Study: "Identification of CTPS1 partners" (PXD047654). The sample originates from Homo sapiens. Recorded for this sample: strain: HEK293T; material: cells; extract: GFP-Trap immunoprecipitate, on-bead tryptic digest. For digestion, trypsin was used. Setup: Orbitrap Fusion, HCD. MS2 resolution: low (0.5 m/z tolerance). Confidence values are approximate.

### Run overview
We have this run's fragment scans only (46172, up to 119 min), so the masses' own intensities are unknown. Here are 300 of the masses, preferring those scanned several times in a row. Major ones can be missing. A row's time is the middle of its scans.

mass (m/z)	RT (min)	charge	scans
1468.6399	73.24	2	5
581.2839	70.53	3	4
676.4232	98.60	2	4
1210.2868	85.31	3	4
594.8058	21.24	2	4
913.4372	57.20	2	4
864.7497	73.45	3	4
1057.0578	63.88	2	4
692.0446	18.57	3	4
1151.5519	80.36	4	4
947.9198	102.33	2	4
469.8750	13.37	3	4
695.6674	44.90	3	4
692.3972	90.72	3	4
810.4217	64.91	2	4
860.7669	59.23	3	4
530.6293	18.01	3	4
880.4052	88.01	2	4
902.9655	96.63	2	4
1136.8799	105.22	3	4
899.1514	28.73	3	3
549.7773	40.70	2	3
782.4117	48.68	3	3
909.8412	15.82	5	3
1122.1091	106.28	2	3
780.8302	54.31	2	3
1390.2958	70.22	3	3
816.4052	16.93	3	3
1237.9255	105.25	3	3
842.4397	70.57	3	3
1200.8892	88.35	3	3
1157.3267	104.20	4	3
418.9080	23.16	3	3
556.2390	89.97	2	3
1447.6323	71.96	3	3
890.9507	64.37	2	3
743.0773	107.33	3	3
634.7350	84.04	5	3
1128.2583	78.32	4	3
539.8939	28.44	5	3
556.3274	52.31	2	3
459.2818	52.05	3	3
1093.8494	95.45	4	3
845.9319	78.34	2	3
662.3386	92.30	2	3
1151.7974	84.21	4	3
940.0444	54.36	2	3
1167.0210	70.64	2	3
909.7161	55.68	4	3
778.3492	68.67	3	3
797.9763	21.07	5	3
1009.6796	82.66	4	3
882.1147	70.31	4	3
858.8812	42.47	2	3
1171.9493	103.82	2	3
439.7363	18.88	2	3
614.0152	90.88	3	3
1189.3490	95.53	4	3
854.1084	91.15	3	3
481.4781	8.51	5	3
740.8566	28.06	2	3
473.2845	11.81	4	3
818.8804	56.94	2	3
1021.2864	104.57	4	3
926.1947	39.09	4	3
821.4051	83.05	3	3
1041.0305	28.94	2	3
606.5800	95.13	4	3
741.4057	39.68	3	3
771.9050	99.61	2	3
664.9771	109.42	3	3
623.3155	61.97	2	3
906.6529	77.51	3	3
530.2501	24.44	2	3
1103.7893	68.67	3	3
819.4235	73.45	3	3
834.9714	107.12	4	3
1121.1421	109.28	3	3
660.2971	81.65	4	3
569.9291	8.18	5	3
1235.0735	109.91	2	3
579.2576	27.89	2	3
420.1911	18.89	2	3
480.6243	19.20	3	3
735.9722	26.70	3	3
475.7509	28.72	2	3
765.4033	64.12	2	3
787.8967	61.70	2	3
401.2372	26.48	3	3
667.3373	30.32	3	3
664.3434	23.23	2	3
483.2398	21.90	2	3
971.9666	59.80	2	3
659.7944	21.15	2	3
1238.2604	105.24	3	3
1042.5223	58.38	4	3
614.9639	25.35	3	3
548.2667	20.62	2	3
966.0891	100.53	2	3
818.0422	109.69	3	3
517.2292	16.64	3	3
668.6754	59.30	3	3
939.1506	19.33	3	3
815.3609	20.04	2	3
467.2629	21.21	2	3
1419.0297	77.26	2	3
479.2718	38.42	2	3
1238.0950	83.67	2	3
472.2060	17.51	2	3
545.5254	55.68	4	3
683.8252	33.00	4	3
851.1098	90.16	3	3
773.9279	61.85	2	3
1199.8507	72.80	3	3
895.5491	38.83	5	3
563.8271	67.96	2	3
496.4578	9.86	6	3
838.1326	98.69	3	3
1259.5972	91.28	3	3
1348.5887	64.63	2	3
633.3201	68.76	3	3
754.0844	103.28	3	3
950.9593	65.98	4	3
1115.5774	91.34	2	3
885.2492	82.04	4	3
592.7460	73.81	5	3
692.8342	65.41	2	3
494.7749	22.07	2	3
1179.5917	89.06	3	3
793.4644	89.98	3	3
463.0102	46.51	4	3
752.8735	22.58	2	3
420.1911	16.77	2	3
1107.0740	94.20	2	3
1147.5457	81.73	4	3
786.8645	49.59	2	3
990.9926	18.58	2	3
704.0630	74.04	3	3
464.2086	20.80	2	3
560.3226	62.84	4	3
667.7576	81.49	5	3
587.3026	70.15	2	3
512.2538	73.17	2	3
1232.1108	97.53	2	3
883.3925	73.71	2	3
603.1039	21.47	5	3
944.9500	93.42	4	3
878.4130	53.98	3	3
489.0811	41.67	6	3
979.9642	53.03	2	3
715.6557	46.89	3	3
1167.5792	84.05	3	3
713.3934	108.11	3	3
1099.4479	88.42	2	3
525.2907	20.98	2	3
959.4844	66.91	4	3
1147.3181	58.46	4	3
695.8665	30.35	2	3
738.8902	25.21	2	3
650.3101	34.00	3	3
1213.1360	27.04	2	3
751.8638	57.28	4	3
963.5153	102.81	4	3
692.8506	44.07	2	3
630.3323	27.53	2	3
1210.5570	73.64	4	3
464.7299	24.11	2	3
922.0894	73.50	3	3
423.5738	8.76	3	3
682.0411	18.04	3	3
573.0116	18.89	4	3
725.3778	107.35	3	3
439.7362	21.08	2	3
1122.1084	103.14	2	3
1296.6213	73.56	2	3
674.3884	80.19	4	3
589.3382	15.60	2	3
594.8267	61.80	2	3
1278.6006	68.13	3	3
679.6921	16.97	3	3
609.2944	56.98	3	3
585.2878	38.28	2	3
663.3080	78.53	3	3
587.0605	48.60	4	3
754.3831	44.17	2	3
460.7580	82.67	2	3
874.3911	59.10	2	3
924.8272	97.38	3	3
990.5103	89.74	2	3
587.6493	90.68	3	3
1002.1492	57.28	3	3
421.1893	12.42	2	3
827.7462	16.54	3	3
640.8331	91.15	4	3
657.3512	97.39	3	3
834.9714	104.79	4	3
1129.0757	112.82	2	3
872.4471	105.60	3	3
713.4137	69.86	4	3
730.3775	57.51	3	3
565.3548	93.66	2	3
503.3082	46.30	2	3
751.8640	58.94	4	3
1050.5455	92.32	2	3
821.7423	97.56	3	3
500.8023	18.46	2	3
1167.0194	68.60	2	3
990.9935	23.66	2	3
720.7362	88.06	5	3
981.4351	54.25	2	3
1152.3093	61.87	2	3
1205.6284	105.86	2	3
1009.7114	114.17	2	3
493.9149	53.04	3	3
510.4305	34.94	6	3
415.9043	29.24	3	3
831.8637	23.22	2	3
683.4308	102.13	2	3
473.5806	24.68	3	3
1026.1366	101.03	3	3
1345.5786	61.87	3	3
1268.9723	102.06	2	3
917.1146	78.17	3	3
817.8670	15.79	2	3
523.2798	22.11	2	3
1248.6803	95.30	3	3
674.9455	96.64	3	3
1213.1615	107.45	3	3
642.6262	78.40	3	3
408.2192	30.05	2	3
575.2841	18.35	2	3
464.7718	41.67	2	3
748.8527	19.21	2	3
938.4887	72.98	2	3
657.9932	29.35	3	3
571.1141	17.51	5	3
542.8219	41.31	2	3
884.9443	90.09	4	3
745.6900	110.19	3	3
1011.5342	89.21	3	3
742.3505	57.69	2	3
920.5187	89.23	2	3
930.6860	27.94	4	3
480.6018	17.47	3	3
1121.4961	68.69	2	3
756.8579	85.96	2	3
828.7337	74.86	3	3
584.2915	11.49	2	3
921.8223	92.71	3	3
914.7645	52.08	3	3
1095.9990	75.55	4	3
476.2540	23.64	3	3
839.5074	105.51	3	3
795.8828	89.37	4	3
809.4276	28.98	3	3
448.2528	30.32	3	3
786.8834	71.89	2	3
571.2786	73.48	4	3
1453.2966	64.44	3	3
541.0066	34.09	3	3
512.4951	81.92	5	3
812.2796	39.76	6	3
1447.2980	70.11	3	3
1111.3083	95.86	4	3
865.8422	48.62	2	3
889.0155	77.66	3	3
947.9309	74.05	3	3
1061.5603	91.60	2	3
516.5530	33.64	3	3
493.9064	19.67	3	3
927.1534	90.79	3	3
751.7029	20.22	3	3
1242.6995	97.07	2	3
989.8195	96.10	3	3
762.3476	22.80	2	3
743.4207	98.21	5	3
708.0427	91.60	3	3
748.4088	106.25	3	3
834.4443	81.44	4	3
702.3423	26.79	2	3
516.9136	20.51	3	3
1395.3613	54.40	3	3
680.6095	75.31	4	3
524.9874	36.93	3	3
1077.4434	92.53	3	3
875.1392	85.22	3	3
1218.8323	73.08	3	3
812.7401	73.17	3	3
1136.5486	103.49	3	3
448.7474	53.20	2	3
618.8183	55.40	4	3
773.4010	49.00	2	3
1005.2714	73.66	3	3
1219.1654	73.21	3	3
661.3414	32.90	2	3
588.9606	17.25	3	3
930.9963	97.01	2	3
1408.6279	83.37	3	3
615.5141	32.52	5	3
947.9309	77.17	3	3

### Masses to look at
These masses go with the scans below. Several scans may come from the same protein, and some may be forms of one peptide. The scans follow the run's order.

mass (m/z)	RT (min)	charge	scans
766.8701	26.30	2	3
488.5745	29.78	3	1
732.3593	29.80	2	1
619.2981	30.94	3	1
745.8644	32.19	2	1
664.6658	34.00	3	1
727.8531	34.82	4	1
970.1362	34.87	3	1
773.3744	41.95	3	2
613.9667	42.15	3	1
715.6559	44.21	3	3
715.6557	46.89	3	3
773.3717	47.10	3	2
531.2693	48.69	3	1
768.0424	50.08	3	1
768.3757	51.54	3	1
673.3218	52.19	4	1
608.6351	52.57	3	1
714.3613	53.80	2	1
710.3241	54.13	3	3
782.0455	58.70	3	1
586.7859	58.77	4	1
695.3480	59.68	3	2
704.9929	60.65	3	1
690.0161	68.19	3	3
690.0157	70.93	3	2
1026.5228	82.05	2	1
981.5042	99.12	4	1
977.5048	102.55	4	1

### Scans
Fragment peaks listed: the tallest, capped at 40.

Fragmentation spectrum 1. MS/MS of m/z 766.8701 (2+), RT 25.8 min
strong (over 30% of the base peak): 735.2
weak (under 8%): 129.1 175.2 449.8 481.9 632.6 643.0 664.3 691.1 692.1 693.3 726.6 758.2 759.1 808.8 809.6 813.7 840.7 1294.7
Matched peaks: 175.2 [y1] | 481.9 [y9^2] | 758.2 [p-H2O^2]
Candidate peptides:
#1 MGPGIDRLGGAGM(+15.99)ER (tentative)
#2 M(+15.99)GPGIDRLGGAGMER (speculative)
The doubt is over which residue is modified.
From: Heterogeneous nuclear ribonucleoprotein M (HNRNPM, P52272), if the peptide is right

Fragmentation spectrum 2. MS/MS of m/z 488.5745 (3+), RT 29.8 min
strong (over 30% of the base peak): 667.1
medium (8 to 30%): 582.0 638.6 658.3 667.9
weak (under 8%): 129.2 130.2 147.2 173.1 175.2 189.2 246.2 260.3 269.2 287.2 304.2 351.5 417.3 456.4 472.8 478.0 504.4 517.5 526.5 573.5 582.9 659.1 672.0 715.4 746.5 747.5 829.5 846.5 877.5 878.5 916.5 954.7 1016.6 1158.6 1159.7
Matched peaks: 175.2 [y1] | 189.2 [b2] | 304.2 [y2] | 417.3 [y3] | 504.4 [y4] | 517.5 [y9^2] | 582.0 [y10^2] | 638.6 [y11^2] | 658.3 [y12-H2O^2 or y12-NH3^2] | 667.1 [y12^2] | 746.5 [y7] | 747.5 [y7 M+1] | 846.5 [b8] | 877.5 [y8] | 878.5 [y8 M+1]
Candidate peptides:
#1 MGLERMGANSLER (firm)
From: Heterogeneous nuclear ribonucleoprotein M (HNRNPM, P52272)

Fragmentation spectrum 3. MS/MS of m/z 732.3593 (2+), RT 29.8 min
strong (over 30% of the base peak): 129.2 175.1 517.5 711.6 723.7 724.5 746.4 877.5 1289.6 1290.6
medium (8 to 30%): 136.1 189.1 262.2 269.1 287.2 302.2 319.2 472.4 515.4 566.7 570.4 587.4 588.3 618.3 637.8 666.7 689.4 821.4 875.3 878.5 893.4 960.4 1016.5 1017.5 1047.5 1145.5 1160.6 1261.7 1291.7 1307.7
Same neutral mass as scan 2, in a different charge state and at about the same time. The peaks in common include that scan's b2, y1, y7, y8 and y9^2.
Matched peaks: 175.1 [y1] | 189.1 [b2] | 287.2 [y2-NH3] | 302.2 [b3] | 517.5 [y9^2] | 570.4 [b5-NH3] | 587.4 [b5] | 618.3 [y5] | 689.4 [y6] | 723.7 [p-H2O^2] | 746.4 [y7] | 877.5 [y8] | 878.5 [y8 M+1] | 960.4 [b9] | 1016.5 [y9-NH3] | 1017.5 [y9-NH3 M+1] | 1047.5 [b10] | 1145.5 [y10-NH3] | 1160.6 [b11] | 1261.7 [a12] | 1289.6 [b12] | 1290.6 [b12 M+1]
Candidate peptides:
#1 MGLERMGANSLER (firm)
From: Heterogeneous nuclear ribonucleoprotein M (HNRNPM, P52272)

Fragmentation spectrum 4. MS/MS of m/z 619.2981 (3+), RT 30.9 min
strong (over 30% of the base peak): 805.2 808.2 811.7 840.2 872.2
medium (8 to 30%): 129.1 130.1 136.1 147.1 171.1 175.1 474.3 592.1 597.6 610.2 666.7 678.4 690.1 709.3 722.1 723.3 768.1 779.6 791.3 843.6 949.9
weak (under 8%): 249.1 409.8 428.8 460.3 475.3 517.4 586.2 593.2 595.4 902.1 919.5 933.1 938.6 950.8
Matched peaks: 171.1 [b2] | 175.1 [y1] | 474.3 [y4] | 475.3 [y4 M+1] | 678.4 [y6] | 722.1 [y13^2] | 768.1 [b16-H2O^2] | 843.6 [y16^2] | 872.2 [y17^2]
Candidate peptides:
#1 IGSGVERM(+15.99)GAGM(+15.99)GFGLER (good)
From: Heterogeneous nuclear ribonucleoprotein M (HNRNPM, P52272)

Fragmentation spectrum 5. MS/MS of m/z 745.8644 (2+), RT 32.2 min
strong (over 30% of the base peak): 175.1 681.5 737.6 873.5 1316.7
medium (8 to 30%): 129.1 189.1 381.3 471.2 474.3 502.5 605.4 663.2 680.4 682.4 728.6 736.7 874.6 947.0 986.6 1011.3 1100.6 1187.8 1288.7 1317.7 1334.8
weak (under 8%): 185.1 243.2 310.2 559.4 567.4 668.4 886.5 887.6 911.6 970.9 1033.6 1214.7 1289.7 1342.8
Matched peaks: 175.1 [y1] | 189.1 [b2] | 243.2 [b3-NH3] | 381.3 [y6^2] | 471.2 [b5-NH3] | 474.3 [y4] | 502.5 [y8^2] | 559.4 [y9^2] | 605.4 [y5] | 680.4 [y12^2] | 736.7 [p-H2O^2] | 873.5 [y7-NH3] | 874.6 [y7-NH3 M+1] | 886.5 [b8] | 986.6 [y8-NH3] | 1100.6 [y9-NH3] | 1187.8 [b11] | 1214.7 [y10-NH3] | 1288.7 [a12] | 1316.7 [b12] | 1317.7 [b12 M+1] | 1342.8 [y12-NH3]
Candidate peptides:
#1 MGANNLERMGLER (firm)
From: Heterogeneous nuclear ribonucleoprotein M (HNRNPM, P52272)

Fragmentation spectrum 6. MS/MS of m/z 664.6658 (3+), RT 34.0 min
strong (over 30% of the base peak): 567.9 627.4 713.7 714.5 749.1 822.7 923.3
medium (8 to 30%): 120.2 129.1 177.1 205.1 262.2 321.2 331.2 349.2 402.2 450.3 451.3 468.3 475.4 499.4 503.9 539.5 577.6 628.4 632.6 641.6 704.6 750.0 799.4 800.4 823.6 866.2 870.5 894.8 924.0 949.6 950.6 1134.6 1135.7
Matched peaks: 129.1 [y1-H2O] | 177.1 [a2] | 205.1 [b2] | 262.2 [b3] | 321.2 [a4] | 331.2 [b4-H2O] | 349.2 [b4] | 468.3 [a5] | 475.4 [y10^2] | 539.5 [y12^2] | 567.9 [y13^2] | 577.6 [y19^3] | 627.4 [y6] | 628.4 [y6 M+1] | 641.6 [y14^2] | 704.6 [y16-H2O^2] | 713.7 [y16^2] | 749.1 [y17^2] | 822.7 [y18^2] | 866.2 [y19^2] | 894.8 [y20^2] | 923.3 [y21^2] | 949.6 [y10] | 950.6 [y10 M+1] | 1134.6 [y13] | 1135.7 [y13 M+1]
Candidate peptides:
#1 FGGSFAGSFGGAGGHAPGVARK (firm)
From: Heterogeneous nuclear ribonucleoprotein M (HNRNPM, P52272)

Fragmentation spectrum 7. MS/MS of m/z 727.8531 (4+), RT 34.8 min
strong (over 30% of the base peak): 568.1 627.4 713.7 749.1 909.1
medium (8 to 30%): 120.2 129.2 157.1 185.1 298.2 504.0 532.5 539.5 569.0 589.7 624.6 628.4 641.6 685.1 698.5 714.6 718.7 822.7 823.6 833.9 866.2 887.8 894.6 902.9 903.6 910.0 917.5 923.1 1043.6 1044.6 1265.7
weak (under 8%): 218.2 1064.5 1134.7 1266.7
Relative to scan 6, the neutral mass is about 916.41 Da heavier. The peaks in common include that scan's y13^2, y14^2, y16^2, y17^2, y18^2, y19^2, y20^2 and y21^2. Shifted by that mass: that scan's b4 to 1265.7 (b12 here).
Matched peaks: 120.2 [imm(F)] | 129.2 [y1-H2O] | 157.1 [a2] | 185.1 [b2] | 539.5 [y12^2] | 568.1 [y13^2] | 589.7 [b11^2] | 627.4 [y6] | 628.4 [y6 M+1] | 641.6 [y14^2] | 685.1 [y15^2] | 698.5 [y7] | 713.7 [y16^2] | 749.1 [y17^2] | 822.7 [y18^2] | 866.2 [y19^2] | 887.8 [b17^2] | 894.6 [y20^2] | 909.1 [y28^3] | 917.5 [b8] | 923.1 [y21^2] | 1064.5 [b9] | 1134.7 [y13] | 1265.7 [b12] | 1266.7 [b12 M+1]
Candidate peptides:
#1 AIEM(+15.99)ERGNFGGSFAGSFGGAGGHAPGVARK (firm)
From: Heterogeneous nuclear ribonucleoprotein M (HNRNPM, P52272)

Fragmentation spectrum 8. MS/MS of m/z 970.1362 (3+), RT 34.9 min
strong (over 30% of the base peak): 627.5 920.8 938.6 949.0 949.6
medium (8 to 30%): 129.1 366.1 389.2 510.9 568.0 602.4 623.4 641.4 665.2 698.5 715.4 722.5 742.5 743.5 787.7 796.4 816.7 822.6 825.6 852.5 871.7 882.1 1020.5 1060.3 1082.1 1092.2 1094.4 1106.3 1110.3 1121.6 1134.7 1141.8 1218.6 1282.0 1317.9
The same neutral mass as scan 7, at another charge and at about the same time. Recurring here: scan 7's y6, y7, y13, y13^2, y14^2 and y18^2.
Matched peaks: 129.1 [y1-H2O] | 510.9 [y11^2] | 568.0 [y13^2] | 627.5 [y6] | 641.4 [y14^2] | 698.5 [y7] | 742.5 [b14^2] | 822.6 [y18^2] | 949.6 [y10] | 1020.5 [y11] | 1082.1 [y24^2] | 1106.3 [b23^2] | 1121.6 [b10] | 1134.7 [y13] | 1141.8 [b24^2] | 1218.6 [b26^2] | 1282.0 [y14]
Candidate peptides:
#1 AIEM(+15.99)ERGNFGGSFAGSFGGAGGHAPGVARK (good)
From: Heterogeneous nuclear ribonucleoprotein M (HNRNPM, P52272)

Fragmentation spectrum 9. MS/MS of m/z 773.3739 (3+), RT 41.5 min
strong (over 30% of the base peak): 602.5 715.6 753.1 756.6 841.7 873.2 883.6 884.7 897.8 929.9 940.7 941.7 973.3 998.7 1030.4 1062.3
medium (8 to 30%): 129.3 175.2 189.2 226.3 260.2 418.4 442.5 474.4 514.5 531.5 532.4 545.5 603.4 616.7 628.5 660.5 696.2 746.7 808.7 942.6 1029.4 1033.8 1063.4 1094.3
Matched peaks: 175.2 [y1] | 189.2 [b2] | 260.2 [b3] | 442.5 [y9^2] | 474.4 [y4] | 545.5 [y5] | 602.5 [y6] | 603.4 [y6 M+1] | 616.7 [b12^2] | 628.5 [y13^2] | 715.6 [y7] | 808.7 [y16^2] | 873.2 [y17^2] | 883.6 [y9] | 884.7 [y9 M+1] | 929.9 [y18^2] | 940.7 [y10] | 941.7 [y10 M+1] | 973.3 [y19^2] | 1030.4 [y20^2] | 1094.3 [y22^2]
Candidate peptides:
#1 MGANSLERM(+15.99)GPAM(+15.99)GPALGAGIER (firm)
From: Heterogeneous nuclear ribonucleoprotein M (HNRNPM, P52272)

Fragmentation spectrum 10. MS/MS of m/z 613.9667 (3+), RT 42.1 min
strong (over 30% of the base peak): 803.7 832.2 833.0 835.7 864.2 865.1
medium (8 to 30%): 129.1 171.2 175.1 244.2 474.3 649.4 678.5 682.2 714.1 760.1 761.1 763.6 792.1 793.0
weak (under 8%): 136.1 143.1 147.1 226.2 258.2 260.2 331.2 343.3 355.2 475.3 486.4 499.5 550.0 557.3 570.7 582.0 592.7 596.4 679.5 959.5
Compared with scan 4, the neutral mass is about 15.99 Da lighter. Recurring here: scan 4's b2, y1, y4 and y6. Moved by the same mass, divided by the ion's charge: that scan's y13^2 to 714.1, y16^2 to 835.7, y17^2 to 864.2.
Matched peaks: 143.1 [a2] | 171.2 [b2] | 175.1 [y1] | 258.2 [b3] | 474.3 [y4] | 499.5 [b11-H2O^2] | 582.0 [b12^2] | 649.4 [y12^2] | 678.5 [y6] | 679.5 [y6 M+1] | 714.1 [y13^2] | 760.1 [b16-H2O^2] | 763.6 [y14^2] | 792.1 [y15^2] | 835.7 [y16^2] | 864.2 [y17^2]
Candidate peptides:
#1 IGSGVERMGAGM(+15.99)GFGLER (fair)
#2 IGSGVERM(+15.99)GAGMGFGLER (speculative)
The doubt is over which residue is modified.
From: Heterogeneous nuclear ribonucleoprotein M (HNRNPM, P52272)

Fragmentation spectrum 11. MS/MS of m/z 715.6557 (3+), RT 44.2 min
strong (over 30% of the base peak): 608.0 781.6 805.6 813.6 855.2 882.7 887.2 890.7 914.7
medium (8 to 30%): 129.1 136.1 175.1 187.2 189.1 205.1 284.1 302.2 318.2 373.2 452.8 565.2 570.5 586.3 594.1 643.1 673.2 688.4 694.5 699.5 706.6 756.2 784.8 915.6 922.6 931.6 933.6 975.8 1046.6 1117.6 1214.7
Matched peaks: 175.1 [y1] | 189.1 [b2] | 284.1 [b3-H2O] | 302.2 [b3] | 373.2 [b4] | 673.2 [b8-H2O] | 699.5 [y12^2] | 756.2 [y14^2] | 784.8 [y15^2] | 813.6 [y16^2] | 887.2 [y17^2] | 922.6 [y18^2]
Candidate peptides:
#1 MGLAM(+15.99)GGGGGASFDRAIEM(+15.99)ER (good)
From: Heterogeneous nuclear ribonucleoprotein M (HNRNPM, P52272)

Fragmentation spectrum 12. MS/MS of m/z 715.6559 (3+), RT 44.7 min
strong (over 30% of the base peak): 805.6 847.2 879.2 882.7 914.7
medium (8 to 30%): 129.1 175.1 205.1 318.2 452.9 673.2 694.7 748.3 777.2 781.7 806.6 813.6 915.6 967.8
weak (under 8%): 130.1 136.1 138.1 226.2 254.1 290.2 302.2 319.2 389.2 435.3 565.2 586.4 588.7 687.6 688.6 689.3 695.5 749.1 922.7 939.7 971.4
Matched peaks: 175.1 [y1] | 205.1 [b2] | 290.2 [a3] | 318.2 [b3] | 389.2 [b4] | 435.3 [y3] | 452.9 [y7^2] | 586.4 [y17^3] | 689.3 [b8-H2O] | 748.3 [y6 or y14^2] | 777.2 [y15^2] | 805.6 [y16^2] | 847.2 [b18-H2O^2] | 879.2 [y17^2] | 914.7 [y18^2]
Candidate peptides:
#1 M(+15.99)GLAM(+15.99)GGGGGASFDRAIEMER (good)
From: Heterogeneous nuclear ribonucleoprotein M (HNRNPM, P52272)

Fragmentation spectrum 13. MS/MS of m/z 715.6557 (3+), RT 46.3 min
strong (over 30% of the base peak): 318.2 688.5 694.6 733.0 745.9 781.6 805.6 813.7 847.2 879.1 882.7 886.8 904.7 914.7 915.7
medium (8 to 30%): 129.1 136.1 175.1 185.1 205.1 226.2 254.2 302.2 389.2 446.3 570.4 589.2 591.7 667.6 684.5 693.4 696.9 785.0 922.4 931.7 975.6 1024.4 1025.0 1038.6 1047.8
Same precursor as scan 11, but 2 min later. A modification may sit on another residue here, which would move the fragments between the two sites. Recurring here: scan 11's y1, y15^2 and y16^2.
Matched peaks: 175.1 [y1] | 205.1 [b2] | 226.2 [y3^2] | 318.2 [b3] | 389.2 [b4] | 693.4 [y5] | 785.0 [y15^2] | 813.7 [y16^2] | 879.1 [y17^2] | 914.7 [y18^2]
Candidate peptides:
#1 M(+15.99)GLAMGGGGGASFDRAIEM(+15.99)ER (firm)
From: Heterogeneous nuclear ribonucleoprotein M (HNRNPM, P52272)

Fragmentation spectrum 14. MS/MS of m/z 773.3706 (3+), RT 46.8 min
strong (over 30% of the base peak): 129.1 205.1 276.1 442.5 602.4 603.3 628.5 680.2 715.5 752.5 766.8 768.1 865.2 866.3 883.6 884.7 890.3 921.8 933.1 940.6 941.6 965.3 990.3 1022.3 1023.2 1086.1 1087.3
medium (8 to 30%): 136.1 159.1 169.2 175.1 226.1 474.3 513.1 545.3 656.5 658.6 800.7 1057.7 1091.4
Same precursor as scan 9, but 5 min later. A modification may sit on another residue here, which would move the fragments between the two sites. Shared peaks include scan 9's y4, y5, y6, y7, y9, y9^2, y10 and y13^2.
Matched peaks: 175.1 [y1] | 205.1 [b2] | 276.1 [b3] | 442.5 [y9^2] | 474.3 [y4] | 545.3 [y5] | 602.4 [y6] | 603.3 [y6 M+1] | 628.5 [y13^2] | 715.5 [y7] | 766.8 [b15^2] | 800.7 [y16^2] | 865.2 [y17^2] | 883.6 [y9] | 884.7 [y9 M+1] | 921.8 [y18^2] | 940.6 [y10] | 941.6 [y10 M+1] | 965.3 [y19^2] | 1022.3 [y20^2] | 1057.7 [y21^2] | 1086.1 [y22^2]
Candidate peptides:
#1 M(+15.99)GANSLERMGPAM(+15.99)GPALGAGIER (good)
#2 M(+15.99)GANSLERM(+15.99)GPAMGPALGAGIER (speculative)
The doubt is over which residue is modified.
From: Heterogeneous nuclear ribonucleoprotein M (HNRNPM, P52272)

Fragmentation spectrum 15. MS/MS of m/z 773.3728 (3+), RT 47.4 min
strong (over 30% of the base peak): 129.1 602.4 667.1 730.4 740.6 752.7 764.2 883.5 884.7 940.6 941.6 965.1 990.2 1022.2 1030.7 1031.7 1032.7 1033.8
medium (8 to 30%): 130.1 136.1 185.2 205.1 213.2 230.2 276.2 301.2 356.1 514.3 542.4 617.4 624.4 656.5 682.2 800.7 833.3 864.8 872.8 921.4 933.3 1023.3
Matched peaks: 205.1 [b2] | 276.2 [b3] | 602.4 [y6] | 800.7 [y16^2] | 864.8 [y17^2] | 883.5 [y9] | 921.4 [y18^2] | 940.6 [y10] | 941.6 [y10 M+1] | 965.1 [y19^2] | 1022.2 [y20^2]
Candidate peptides:
#1 M(+15.99)GANSLERMGPAM(+15.99)GPALGAGIER (tentative)
#2 M(+15.99)GANSLERM(+15.99)GPAMGPALGAGIER (tentative)
The doubt is over which residue is modified.
From: Heterogeneous nuclear ribonucleoprotein M (HNRNPM, P52272)

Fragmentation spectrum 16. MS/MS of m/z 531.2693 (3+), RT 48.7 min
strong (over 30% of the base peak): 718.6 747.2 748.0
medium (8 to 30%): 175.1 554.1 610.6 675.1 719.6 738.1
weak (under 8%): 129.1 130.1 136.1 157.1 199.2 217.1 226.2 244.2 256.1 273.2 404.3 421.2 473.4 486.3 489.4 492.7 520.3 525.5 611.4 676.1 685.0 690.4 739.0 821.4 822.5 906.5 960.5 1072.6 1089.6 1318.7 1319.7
Matched peaks: 129.1 [a2] | 175.1 [y1] | 244.2 [b3] | 421.2 [y3] | 486.3 [b5] | 489.4 [y8^2] | 520.3 [y4] | 525.5 [p-H2O^3] | 554.1 [y9^2] | 610.6 [y10^2] | 675.1 [y11^2] | 690.4 [y6] | 718.6 [y12^2] | 738.1 [y13-H2O^2] | 747.2 [y13^2] | 821.4 [y7] | 822.5 [y7 M+1] | 1072.6 [b10]
Candidate peptides:
#1 VGSEIERMGLVMDR (firm)
From: Heterogeneous nuclear ribonucleoprotein M (HNRNPM, P52272)

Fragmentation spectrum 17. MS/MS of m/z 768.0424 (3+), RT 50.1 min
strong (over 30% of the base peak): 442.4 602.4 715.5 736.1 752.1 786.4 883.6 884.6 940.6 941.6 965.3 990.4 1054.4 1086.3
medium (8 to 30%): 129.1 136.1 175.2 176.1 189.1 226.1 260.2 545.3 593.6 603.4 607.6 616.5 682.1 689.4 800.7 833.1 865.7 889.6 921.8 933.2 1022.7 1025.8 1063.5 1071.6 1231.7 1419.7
Relative to scan 14, this peptide measures about 15.98 Da lighter. Shared peaks include scan 14's y7, y9, y9^2, y10, y16^2, y18^2, y19^2 and y22^2. Shifted by that mass: scan 14's b2 to 189.1, b3 to 260.2.
Matched peaks: 175.2 [y1] | 189.1 [b2] | 260.2 [b3] | 442.4 [y9^2] | 545.3 [y5] | 602.4 [y6] | 603.4 [y6 M+1] | 607.6 [b12-H2O^2] | 616.5 [b12^2] | 682.1 [b13^2] | 715.5 [y7] | 786.4 [y8] | 800.7 [y16^2] | 883.6 [y9] | 884.6 [y9 M+1] | 921.8 [y18^2] | 940.6 [y10] | 941.6 [y10 M+1] | 965.3 [y19^2] | 1063.5 [b10] | 1071.6 [y11] | 1086.3 [y22^2] | 1231.7 [b12] | 1419.7 [b14]
Candidate peptides:
#1 MGANSLERM(+15.99)GPAMGPALGAGIER (firm)
From: Heterogeneous nuclear ribonucleoprotein M (HNRNPM, P52272)

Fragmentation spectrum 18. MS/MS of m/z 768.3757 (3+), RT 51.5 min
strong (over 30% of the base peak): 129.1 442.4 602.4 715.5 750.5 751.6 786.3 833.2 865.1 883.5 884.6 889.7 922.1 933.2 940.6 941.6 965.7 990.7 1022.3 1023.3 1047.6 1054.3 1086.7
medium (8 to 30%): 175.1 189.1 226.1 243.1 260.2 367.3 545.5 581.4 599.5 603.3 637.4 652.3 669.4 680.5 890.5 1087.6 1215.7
Matched peaks: 175.1 [y1] | 189.1 [b2] | 243.1 [b3-NH3] | 260.2 [b3] | 442.4 [y9^2] | 545.5 [y5] | 599.5 [b12-H2O^2] | 602.4 [y6] | 603.3 [y6 M+1] | 715.5 [y7] | 865.1 [y17^2] | 883.5 [y9] | 884.6 [y9 M+1] | 940.6 [y10] | 941.6 [y10 M+1] | 1022.3 [y20^2] | 1047.6 [b10] | 1215.7 [b12]
Candidate peptides:
#1 MGANSLERMGPAM(+15.99)GPALGAGIER via the M+1 peak (good)
From: Heterogeneous nuclear ribonucleoprotein M (HNRNPM, P52272)

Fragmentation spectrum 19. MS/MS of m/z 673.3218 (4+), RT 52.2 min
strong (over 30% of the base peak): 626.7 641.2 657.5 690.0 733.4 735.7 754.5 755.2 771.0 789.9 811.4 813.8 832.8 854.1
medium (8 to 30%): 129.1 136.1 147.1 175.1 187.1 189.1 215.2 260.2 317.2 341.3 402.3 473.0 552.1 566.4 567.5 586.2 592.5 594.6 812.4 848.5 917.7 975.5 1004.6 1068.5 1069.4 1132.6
Matched peaks: 175.1 [y1] | 189.1 [b2] | 260.2 [b3] | 317.2 [b4] | 341.3 [b8^2] | 690.0 [y18^3] | 735.7 [y19^3] | 755.2 [y13^2] | 811.4 [y22^3] | 854.1 [y24^3] | 975.5 [y8-H2O]
Candidate peptides:
#1 MGAGLGHGMDRVGSEIERM(+15.99)GLVMDR (tentative)
#2 MGAGLGHGMDRVGSEIERMGLVM(+15.99)DR (tentative)
#3 MGAGLGHGM(+15.99)DRVGSEIERMGLVMDR (speculative)
The doubt is over which residue is modified.
From: Heterogeneous nuclear ribonucleoprotein M (HNRNPM, P52272)

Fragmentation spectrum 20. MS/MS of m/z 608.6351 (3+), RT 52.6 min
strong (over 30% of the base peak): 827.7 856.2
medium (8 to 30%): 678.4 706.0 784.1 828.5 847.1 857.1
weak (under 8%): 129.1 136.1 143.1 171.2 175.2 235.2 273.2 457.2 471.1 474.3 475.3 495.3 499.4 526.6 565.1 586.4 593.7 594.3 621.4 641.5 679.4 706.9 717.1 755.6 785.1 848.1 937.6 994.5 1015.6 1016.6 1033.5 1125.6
Relative to scan 4, the neutral mass is about 31.99 Da lighter. Shared peaks include scan 4's b2, y1, y4 and y6. Shifted by that mass, divided by the ion's charge: scan 4's y13^2 to 706.0, y16^2 to 827.7, y17^2 to 856.2.
Matched peaks: 143.1 [a2] | 171.2 [b2] | 175.2 [y1] | 474.3 [y4] | 475.3 [y4 M+1] | 621.4 [y5] | 641.5 [y12^2] | 678.4 [y6] | 679.4 [y6 M+1] | 706.0 [y13^2] | 755.6 [y14^2] | 784.1 [y15^2] | 827.7 [y16^2] | 847.1 [y17-H2O^2] | 856.2 [y17^2] | 937.6 [y9] | 994.5 [y10] | 1015.6 [b11] | 1016.6 [b11 M+1] | 1125.6 [y11]
Candidate peptides:
#1 IGSGVERMGAGMGFGLER (firm)
From: Heterogeneous nuclear ribonucleoprotein M (HNRNPM, P52272)

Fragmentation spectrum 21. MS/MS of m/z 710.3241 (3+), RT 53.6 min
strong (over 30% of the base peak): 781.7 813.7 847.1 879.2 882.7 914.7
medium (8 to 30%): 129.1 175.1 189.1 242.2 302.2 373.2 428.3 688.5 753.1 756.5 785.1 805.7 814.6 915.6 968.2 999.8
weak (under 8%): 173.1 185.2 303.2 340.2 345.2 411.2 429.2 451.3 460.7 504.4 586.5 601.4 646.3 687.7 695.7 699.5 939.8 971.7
Relative to scan 11, the neutral mass is about 15.99 Da lighter. The peaks in common include that scan's b2, b3, b4, y1, y12^2, y14^2, y15^2 and y16^2. Shifted by that mass, divided by the ion's charge: that scan's y17^2 to 879.2, y18^2 to 914.7.
Matched peaks: 175.1 [y1] | 189.1 [b2] | 302.2 [b3] | 345.2 [a4] | 373.2 [b4] | 451.3 [y3] | 504.4 [b5] | 586.5 [y17^3] | 699.5 [y12^2] | 756.5 [y14^2] | 785.1 [y15^2] | 813.7 [y16^2] | 879.2 [y17^2] | 914.7 [y18^2] | 999.8 [y20^2]
Candidate peptides:
#1 MGLAMGGGGGASFDRAIEM(+15.99)ER (firm)
From: Heterogeneous nuclear ribonucleoprotein M (HNRNPM, P52272)

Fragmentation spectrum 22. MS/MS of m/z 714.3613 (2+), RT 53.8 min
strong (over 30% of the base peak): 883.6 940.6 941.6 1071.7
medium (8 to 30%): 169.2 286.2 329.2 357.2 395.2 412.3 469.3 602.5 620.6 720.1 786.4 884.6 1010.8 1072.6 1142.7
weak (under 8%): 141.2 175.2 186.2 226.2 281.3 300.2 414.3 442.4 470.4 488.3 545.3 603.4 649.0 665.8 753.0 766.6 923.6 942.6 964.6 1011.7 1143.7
Against scan 17, this peptide measures about 874.40 Da lighter. Shared peaks include scan 17's y1, y6, y8, y9, y9^2, y10 and y11. Moved by the same mass, divided by the ion's charge: that scan's b12 to 357.2 (b4 here), y22^2 to 649.0 (y14^2 here).
Matched peaks: 175.2 [y1] | 286.2 [b3] | 329.2 [a4] | 357.2 [b4] | 442.4 [y9^2] | 488.3 [b5] | 602.5 [y6] | 603.4 [y6 M+1] | 620.6 [y13^2] | 649.0 [y14^2] | 786.4 [y8] | 883.6 [y9] | 884.6 [y9 M+1] | 923.6 [y10-NH3] | 940.6 [y10] | 941.6 [y10 M+1] | 1071.7 [y11] | 1072.6 [y11 M+1] | 1142.7 [y12] | 1143.7 [y12 M+1]
Candidate peptides:
#1 MGPAMGPALGAGIER (firm)
From: Heterogeneous nuclear ribonucleoprotein M (HNRNPM, P52272)

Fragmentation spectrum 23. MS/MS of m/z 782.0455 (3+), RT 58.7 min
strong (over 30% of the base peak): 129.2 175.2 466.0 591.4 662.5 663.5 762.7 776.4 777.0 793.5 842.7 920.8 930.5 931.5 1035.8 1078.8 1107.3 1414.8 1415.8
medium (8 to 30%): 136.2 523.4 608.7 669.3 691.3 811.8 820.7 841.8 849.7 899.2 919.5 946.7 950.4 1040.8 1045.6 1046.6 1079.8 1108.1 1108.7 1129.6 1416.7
Matched peaks: 175.2 [y1] | 466.0 [y8^2] | 523.4 [y9^2] | 591.4 [y5] | 608.7 [y11^2 or b18-H2O^3] | 662.5 [y6] | 663.5 [y6 M+1] | 793.5 [y7] | 841.8 [b16^2] | 919.5 [b9] | 920.8 [b18^2] | 930.5 [y8] | 950.4 [y17^2] | 1045.6 [y9] | 1046.6 [y9 M+1] | 1078.8 [y20^2] | 1107.3 [y21^2] | 1129.6 [b11] | 1414.8 [b14] | 1415.8 [b14 M+1]
Candidate peptides:
#1 MGSGIERMGPLGLDHMASSIER (firm)
From: Heterogeneous nuclear ribonucleoprotein M (HNRNPM, P52272)

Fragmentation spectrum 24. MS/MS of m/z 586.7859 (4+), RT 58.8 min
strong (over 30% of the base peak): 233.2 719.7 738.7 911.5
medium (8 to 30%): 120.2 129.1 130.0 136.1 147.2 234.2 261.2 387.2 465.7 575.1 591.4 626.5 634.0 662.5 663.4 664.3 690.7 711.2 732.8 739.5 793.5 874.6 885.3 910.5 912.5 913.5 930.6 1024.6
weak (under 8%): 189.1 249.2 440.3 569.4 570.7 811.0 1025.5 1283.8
Same neutral mass as scan 23, at another charge and at about the same time. The peaks in common include scan 23's y5, y6, y7 and y8.
Matched peaks: 189.1 [b2] | 591.4 [y5] | 634.0 [y17^3] | 662.5 [y6] | 663.4 [y6 M+1] | 690.7 [y19^3] | 719.7 [y20^3] | 738.7 [y21^3] | 793.5 [y7] | 930.6 [y8]
Candidate peptides:
#1 MGSGIERMGPLGLDHMASSIER (firm)
From: Heterogeneous nuclear ribonucleoprotein M (HNRNPM, P52272)

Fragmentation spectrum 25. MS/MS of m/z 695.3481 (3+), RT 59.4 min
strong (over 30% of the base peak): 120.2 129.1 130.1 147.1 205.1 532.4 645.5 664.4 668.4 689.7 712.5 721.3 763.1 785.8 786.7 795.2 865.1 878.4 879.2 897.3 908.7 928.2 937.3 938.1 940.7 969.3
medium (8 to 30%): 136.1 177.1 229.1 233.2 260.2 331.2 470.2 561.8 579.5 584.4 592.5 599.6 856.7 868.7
Matched peaks: 120.2 [imm(F)] | 129.1 [y1-H2O] | 147.1 [y1] | 177.1 [a2] | 205.1 [b2] | 260.2 [y2] | 331.2 [y3] | 532.4 [y5] | 579.5 [y15^3] | 599.6 [b11^2] | 645.5 [y6] | 689.7 [p-H2O^3] | 795.2 [y14^2] | 868.7 [y15^2 or b16-H2O^2] | 897.3 [y16^2] | 940.7 [y17^2] | 969.3 [y18^2]
Candidate peptides:
#1 FGSGM(+15.99)NM(+15.99)GRINEILSNALK (firm)
From: Heterogeneous nuclear ribonucleoprotein M (HNRNPM, P52272)

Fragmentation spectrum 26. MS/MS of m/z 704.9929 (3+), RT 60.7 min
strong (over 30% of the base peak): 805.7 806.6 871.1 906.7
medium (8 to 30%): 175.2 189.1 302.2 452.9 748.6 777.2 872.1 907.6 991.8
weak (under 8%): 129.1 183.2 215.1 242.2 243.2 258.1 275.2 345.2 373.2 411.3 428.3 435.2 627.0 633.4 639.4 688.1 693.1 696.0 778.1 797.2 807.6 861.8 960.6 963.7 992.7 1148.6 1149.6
Against scan 21, this peptide measures about 15.99 Da lighter. Recurring here: that scan's b2, b3, b4 and y1. Moved by the same mass, divided by the ion's charge: scan 21's y3 to 435.2, y14^2 to 748.6, y15^2 to 777.2, y16^2 to 805.7, y17^2 to 871.1.
Matched peaks: 175.2 [y1] | 189.1 [b2] | 302.2 [b3] | 345.2 [a4] | 373.2 [b4] | 435.2 [y3] | 452.9 [y7^2] | 748.6 [y14^2] | 777.2 [y15^2] | 805.7 [y16^2] | 871.1 [y17^2] | 906.7 [y18^2] | 991.8 [y20^2] | 1148.6 [y9-H2O] | 1149.6 [y9-NH3]
Candidate peptides:
#1 MGLAMGGGGGASFDRAIEMER (firm)
From: Heterogeneous nuclear ribonucleoprotein M (HNRNPM, P52272)

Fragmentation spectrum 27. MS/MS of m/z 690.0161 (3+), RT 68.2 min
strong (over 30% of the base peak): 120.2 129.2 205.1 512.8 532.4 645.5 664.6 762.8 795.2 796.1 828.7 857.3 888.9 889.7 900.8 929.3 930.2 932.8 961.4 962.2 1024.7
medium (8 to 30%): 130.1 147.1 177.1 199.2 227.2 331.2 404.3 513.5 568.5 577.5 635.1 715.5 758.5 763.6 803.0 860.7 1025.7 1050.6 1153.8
Against scan 25, this peptide measures about 16.00 Da lighter. The peaks in common include scan 25's b2, y1, y3, y5, y6 and y14^2. Shifted by that mass, divided by the ion's charge: that scan's y16^2 to 888.9, y17^2 to 932.8.
Matched peaks: 120.2 [imm(F)] | 129.2 [y1-H2O] | 147.1 [y1] | 177.1 [a2] | 205.1 [b2] | 331.2 [y3] | 532.4 [y5] | 645.5 [y6] | 664.6 [y12^2] | 758.5 [y7] | 795.2 [y14^2] | 860.7 [y15^2 or b16-H2O^2] | 888.9 [y16^2] | 932.8 [y17^2] | 961.4 [y18^2 or b18^2] | 1050.6 [b10-NH3]
Candidate peptides:
#1 FGSGMNM(+15.99)GRINEILSNALK (good)
#2 FGSGM(+15.99)NMGRINEILSNALK (speculative)
The doubt is over which residue is modified.
From: Heterogeneous nuclear ribonucleoprotein M (HNRNPM, P52272)

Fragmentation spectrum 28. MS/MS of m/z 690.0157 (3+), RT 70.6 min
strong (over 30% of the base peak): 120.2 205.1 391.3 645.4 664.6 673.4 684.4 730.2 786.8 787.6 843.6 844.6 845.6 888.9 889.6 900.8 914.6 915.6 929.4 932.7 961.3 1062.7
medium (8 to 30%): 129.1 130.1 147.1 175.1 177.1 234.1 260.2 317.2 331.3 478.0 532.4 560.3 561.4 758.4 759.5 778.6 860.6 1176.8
The same precursor as scan 27, but 2 min later. A modification may sit on another residue here, which would move the fragments between the two sites. Shared peaks include that scan's y1, y3, y5, y6, y7, y12^2, y16^2 and y17^2.
Matched peaks: 120.2 [imm(F)] | 129.1 [y1-H2O] | 130.1 [y1-NH3] | 147.1 [y1] | 175.1 [b4^2] | 177.1 [a2] | 205.1 [b2] | 260.2 [y2] | 331.3 [y3] | 478.0 [b9^2] | 532.4 [y5] | 645.4 [y6] | 664.6 [y12^2] | 684.4 [p-H2O^3] | 730.2 [y13^2] | 758.4 [y7] | 786.8 [y14^2] | 860.6 [y15^2 or b16-H2O^2] | 888.9 [y16^2] | 932.7 [y17^2] | 961.3 [y18^2 or b18^2]
Candidate peptides:
#1 FGSGM(+15.99)NMGRINEILSNALK (good)
#2 FGSGMNM(+15.99)GRINEILSNALK (speculative)
The doubt is over which residue is modified.
From: Heterogeneous nuclear ribonucleoprotein M (HNRNPM, P52272)

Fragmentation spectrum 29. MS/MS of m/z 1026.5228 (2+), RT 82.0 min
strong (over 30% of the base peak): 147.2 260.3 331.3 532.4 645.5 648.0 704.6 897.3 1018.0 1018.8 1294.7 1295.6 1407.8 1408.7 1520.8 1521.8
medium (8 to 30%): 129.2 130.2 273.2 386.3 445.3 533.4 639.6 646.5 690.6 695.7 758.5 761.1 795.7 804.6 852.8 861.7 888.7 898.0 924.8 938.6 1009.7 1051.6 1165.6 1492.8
Against scan 28, this peptide measures about 15.99 Da lighter. Recurring here: that scan's y1, y2, y3, y5, y6 and y7. Moved by the same mass, divided by the ion's charge: scan 28's y17^2 to 924.8.
Matched peaks: 129.2 [y1-H2O] | 147.2 [y1] | 260.3 [y2] | 331.3 [y3] | 445.3 [y4] | 532.4 [y5] | 533.4 [y5 M+1] | 645.5 [y6] | 646.5 [y6 M+1] | 648.0 [b12^2] | 704.6 [b13^2] | 758.5 [y7] | 761.1 [b14^2] | 804.6 [b15^2] | 852.8 [y15^2] | 861.7 [b16^2] | 897.3 [b17^2] | 924.8 [y17^2] | 938.6 [b9] | 1018.0 [p-H2O^2] | 1051.6 [b10] | 1165.6 [b11] | 1294.7 [b12] | 1295.6 [b12 M+1] | 1407.8 [b13] | 1408.7 [b13 M+1] | 1492.8 [a14] | 1520.8 [b14] | 1521.8 [b14 M+1]
Candidate peptides:
#1 FGSGMNMGRINEILSNALK (firm)
From: Heterogeneous nuclear ribonucleoprotein M (HNRNPM, P52272)

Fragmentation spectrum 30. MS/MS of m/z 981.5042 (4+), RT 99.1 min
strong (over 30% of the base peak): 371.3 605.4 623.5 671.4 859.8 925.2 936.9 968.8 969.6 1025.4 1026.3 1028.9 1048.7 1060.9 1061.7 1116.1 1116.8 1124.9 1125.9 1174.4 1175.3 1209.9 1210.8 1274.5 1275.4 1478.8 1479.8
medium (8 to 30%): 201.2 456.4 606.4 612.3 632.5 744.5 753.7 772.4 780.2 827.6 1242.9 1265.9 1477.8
Matched peaks: 632.5 [b12^2] | 671.4 [b7] | 753.7 [b14^2] | 772.4 [b8] | 925.2 [y15^2] | 1025.4 [y17^2] | 1048.7 [b10] | 1060.9 [y18^2] | 1124.9 [y19^2] | 1174.4 [y20^2] | 1209.9 [y21^2] | 1274.5 [y22^2] | 1477.8 [a14]
Candidate peptides:
#1 SRGIGTVTFEQSIEAVQAISMFNGQLLFDRPM(+15.99)HVK (fair)
#2 SRGIGTVTFEQSIEAVQAISM(+15.99)FNGQLLFDRPMHVK (speculative)
The doubt is over which residue is modified.
From: Heterogeneous nuclear ribonucleoprotein M (HNRNPM, P52272)

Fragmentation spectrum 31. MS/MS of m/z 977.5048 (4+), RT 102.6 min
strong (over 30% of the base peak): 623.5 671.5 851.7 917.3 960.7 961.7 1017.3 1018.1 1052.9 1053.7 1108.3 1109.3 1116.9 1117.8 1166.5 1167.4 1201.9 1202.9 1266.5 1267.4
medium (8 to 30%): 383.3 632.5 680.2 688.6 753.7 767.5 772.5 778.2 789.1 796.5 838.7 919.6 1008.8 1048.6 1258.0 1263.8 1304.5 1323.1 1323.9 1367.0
Matched peaks: 383.3 [y3] | 632.5 [b12^2] | 671.5 [b7] | 753.7 [b14^2] | 767.5 [y6] | 772.5 [b8] | 778.2 [y13^2 or y20^3] | 789.1 [b15^2] | 838.7 [b16^2 or y22-H2O^3] | 851.7 [y14^2] | 917.3 [y15^2] | 919.6 [b9] | 960.7 [y16^2] | 1017.3 [y17^2] | 1048.6 [b10] | 1052.9 [y18^2] | 1116.9 [y19^2] | 1166.5 [y20^2] | 1201.9 [y21^2] | 1263.8 [b12] | 1266.5 [y22^2] | 1323.1 [y23^2]
Candidate peptides:
#1 SRGIGTVTFEQSIEAVQAISMFNGQLLFDRPMHVK (firm)
From: Heterogeneous nuclear ribonucleoprotein M (HNRNPM, P52272)

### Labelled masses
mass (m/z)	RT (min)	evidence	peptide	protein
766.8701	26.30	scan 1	MGPGIDRLGGAGM(+15.99)ER (uncertain)	HNRNPM, if the peptide is right
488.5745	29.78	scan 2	MGLERMGANSLER	HNRNPM
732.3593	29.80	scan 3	MGLERMGANSLER	HNRNPM
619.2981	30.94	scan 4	IGSGVERM(+15.99)GAGM(+15.99)GFGLER	HNRNPM
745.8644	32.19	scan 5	MGANNLERMGLER	HNRNPM
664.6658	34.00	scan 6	FGGSFAGSFGGAGGHAPGVARK	HNRNPM
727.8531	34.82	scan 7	AIEM(+15.99)ERGNFGGSFAGSFGGAGGHAPGVARK	HNRNPM
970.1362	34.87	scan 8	AIEM(+15.99)ERGNFGGSFAGSFGGAGGHAPGVARK	HNRNPM
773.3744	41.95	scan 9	MGANSLERM(+15.99)GPAM(+15.99)GPALGAGIER	HNRNPM
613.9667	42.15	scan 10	IGSGVERMGAGM(+15.99)GFGLER (site uncertain)	HNRNPM
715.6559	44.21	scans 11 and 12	MGLAM(+15.99)GGGGGASFDRAIEM(+15.99)ER	HNRNPM
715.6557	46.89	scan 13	M(+15.99)GLAMGGGGGASFDRAIEM(+15.99)ER	HNRNPM
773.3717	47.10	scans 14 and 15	M(+15.99)GANSLERMGPAM(+15.99)GPALGAGIER (site uncertain)	HNRNPM
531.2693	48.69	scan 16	VGSEIERMGLVMDR	HNRNPM
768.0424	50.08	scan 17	MGANSLERM(+15.99)GPAMGPALGAGIER	HNRNPM
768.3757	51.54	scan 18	MGANSLERMGPAM(+15.99)GPALGAGIER via the M+1 peak	HNRNPM
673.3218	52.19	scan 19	MGAGLGHGMDRVGSEIERM(+15.99)GLVMDR (site uncertain)	HNRNPM
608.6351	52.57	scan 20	IGSGVERMGAGMGFGLER	HNRNPM
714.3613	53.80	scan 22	MGPAMGPALGAGIER	HNRNPM
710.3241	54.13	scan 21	MGLAMGGGGGASFDRAIEM(+15.99)ER	HNRNPM
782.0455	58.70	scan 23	MGSGIERMGPLGLDHMASSIER	HNRNPM
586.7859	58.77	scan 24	MGSGIERMGPLGLDHMASSIER	HNRNPM
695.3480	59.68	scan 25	FGSGM(+15.99)NM(+15.99)GRINEILSNALK	HNRNPM
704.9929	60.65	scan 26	MGLAMGGGGGASFDRAIEMER	HNRNPM
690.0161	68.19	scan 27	FGSGMNM(+15.99)GRINEILSNALK (site uncertain)	HNRNPM
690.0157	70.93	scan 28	FGSGM(+15.99)NMGRINEILSNALK (site uncertain)	HNRNPM
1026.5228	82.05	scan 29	FGSGMNMGRINEILSNALK	HNRNPM
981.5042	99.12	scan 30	SRGIGTVTFEQSIEAVQAISMFNGQLLFDRPM(+15.99)HVK (site uncertain)	HNRNPM
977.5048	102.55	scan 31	SRGIGTVTFEQSIEAVQAISMFNGQLLFDRPMHVK	HNRNPM

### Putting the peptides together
- Scans 2, 3, 4, 5, 6, 7, 8, 9, 10, 11, 12, 13, 14, 15, 16, 17, 18, 19, 20, 21, 22, 23, 24, 25, 26, 27, 28, 29, 30 and 31: 13 peptides of Heterogeneous nuclear ribonucleoprotein M (HNRNPM, P52272). These scans cover residues 243-277, 363-381, 419-443, 450-471, 479-496, 558-578 and 584-651 of its 730 residues. Scan 1 may belong here too.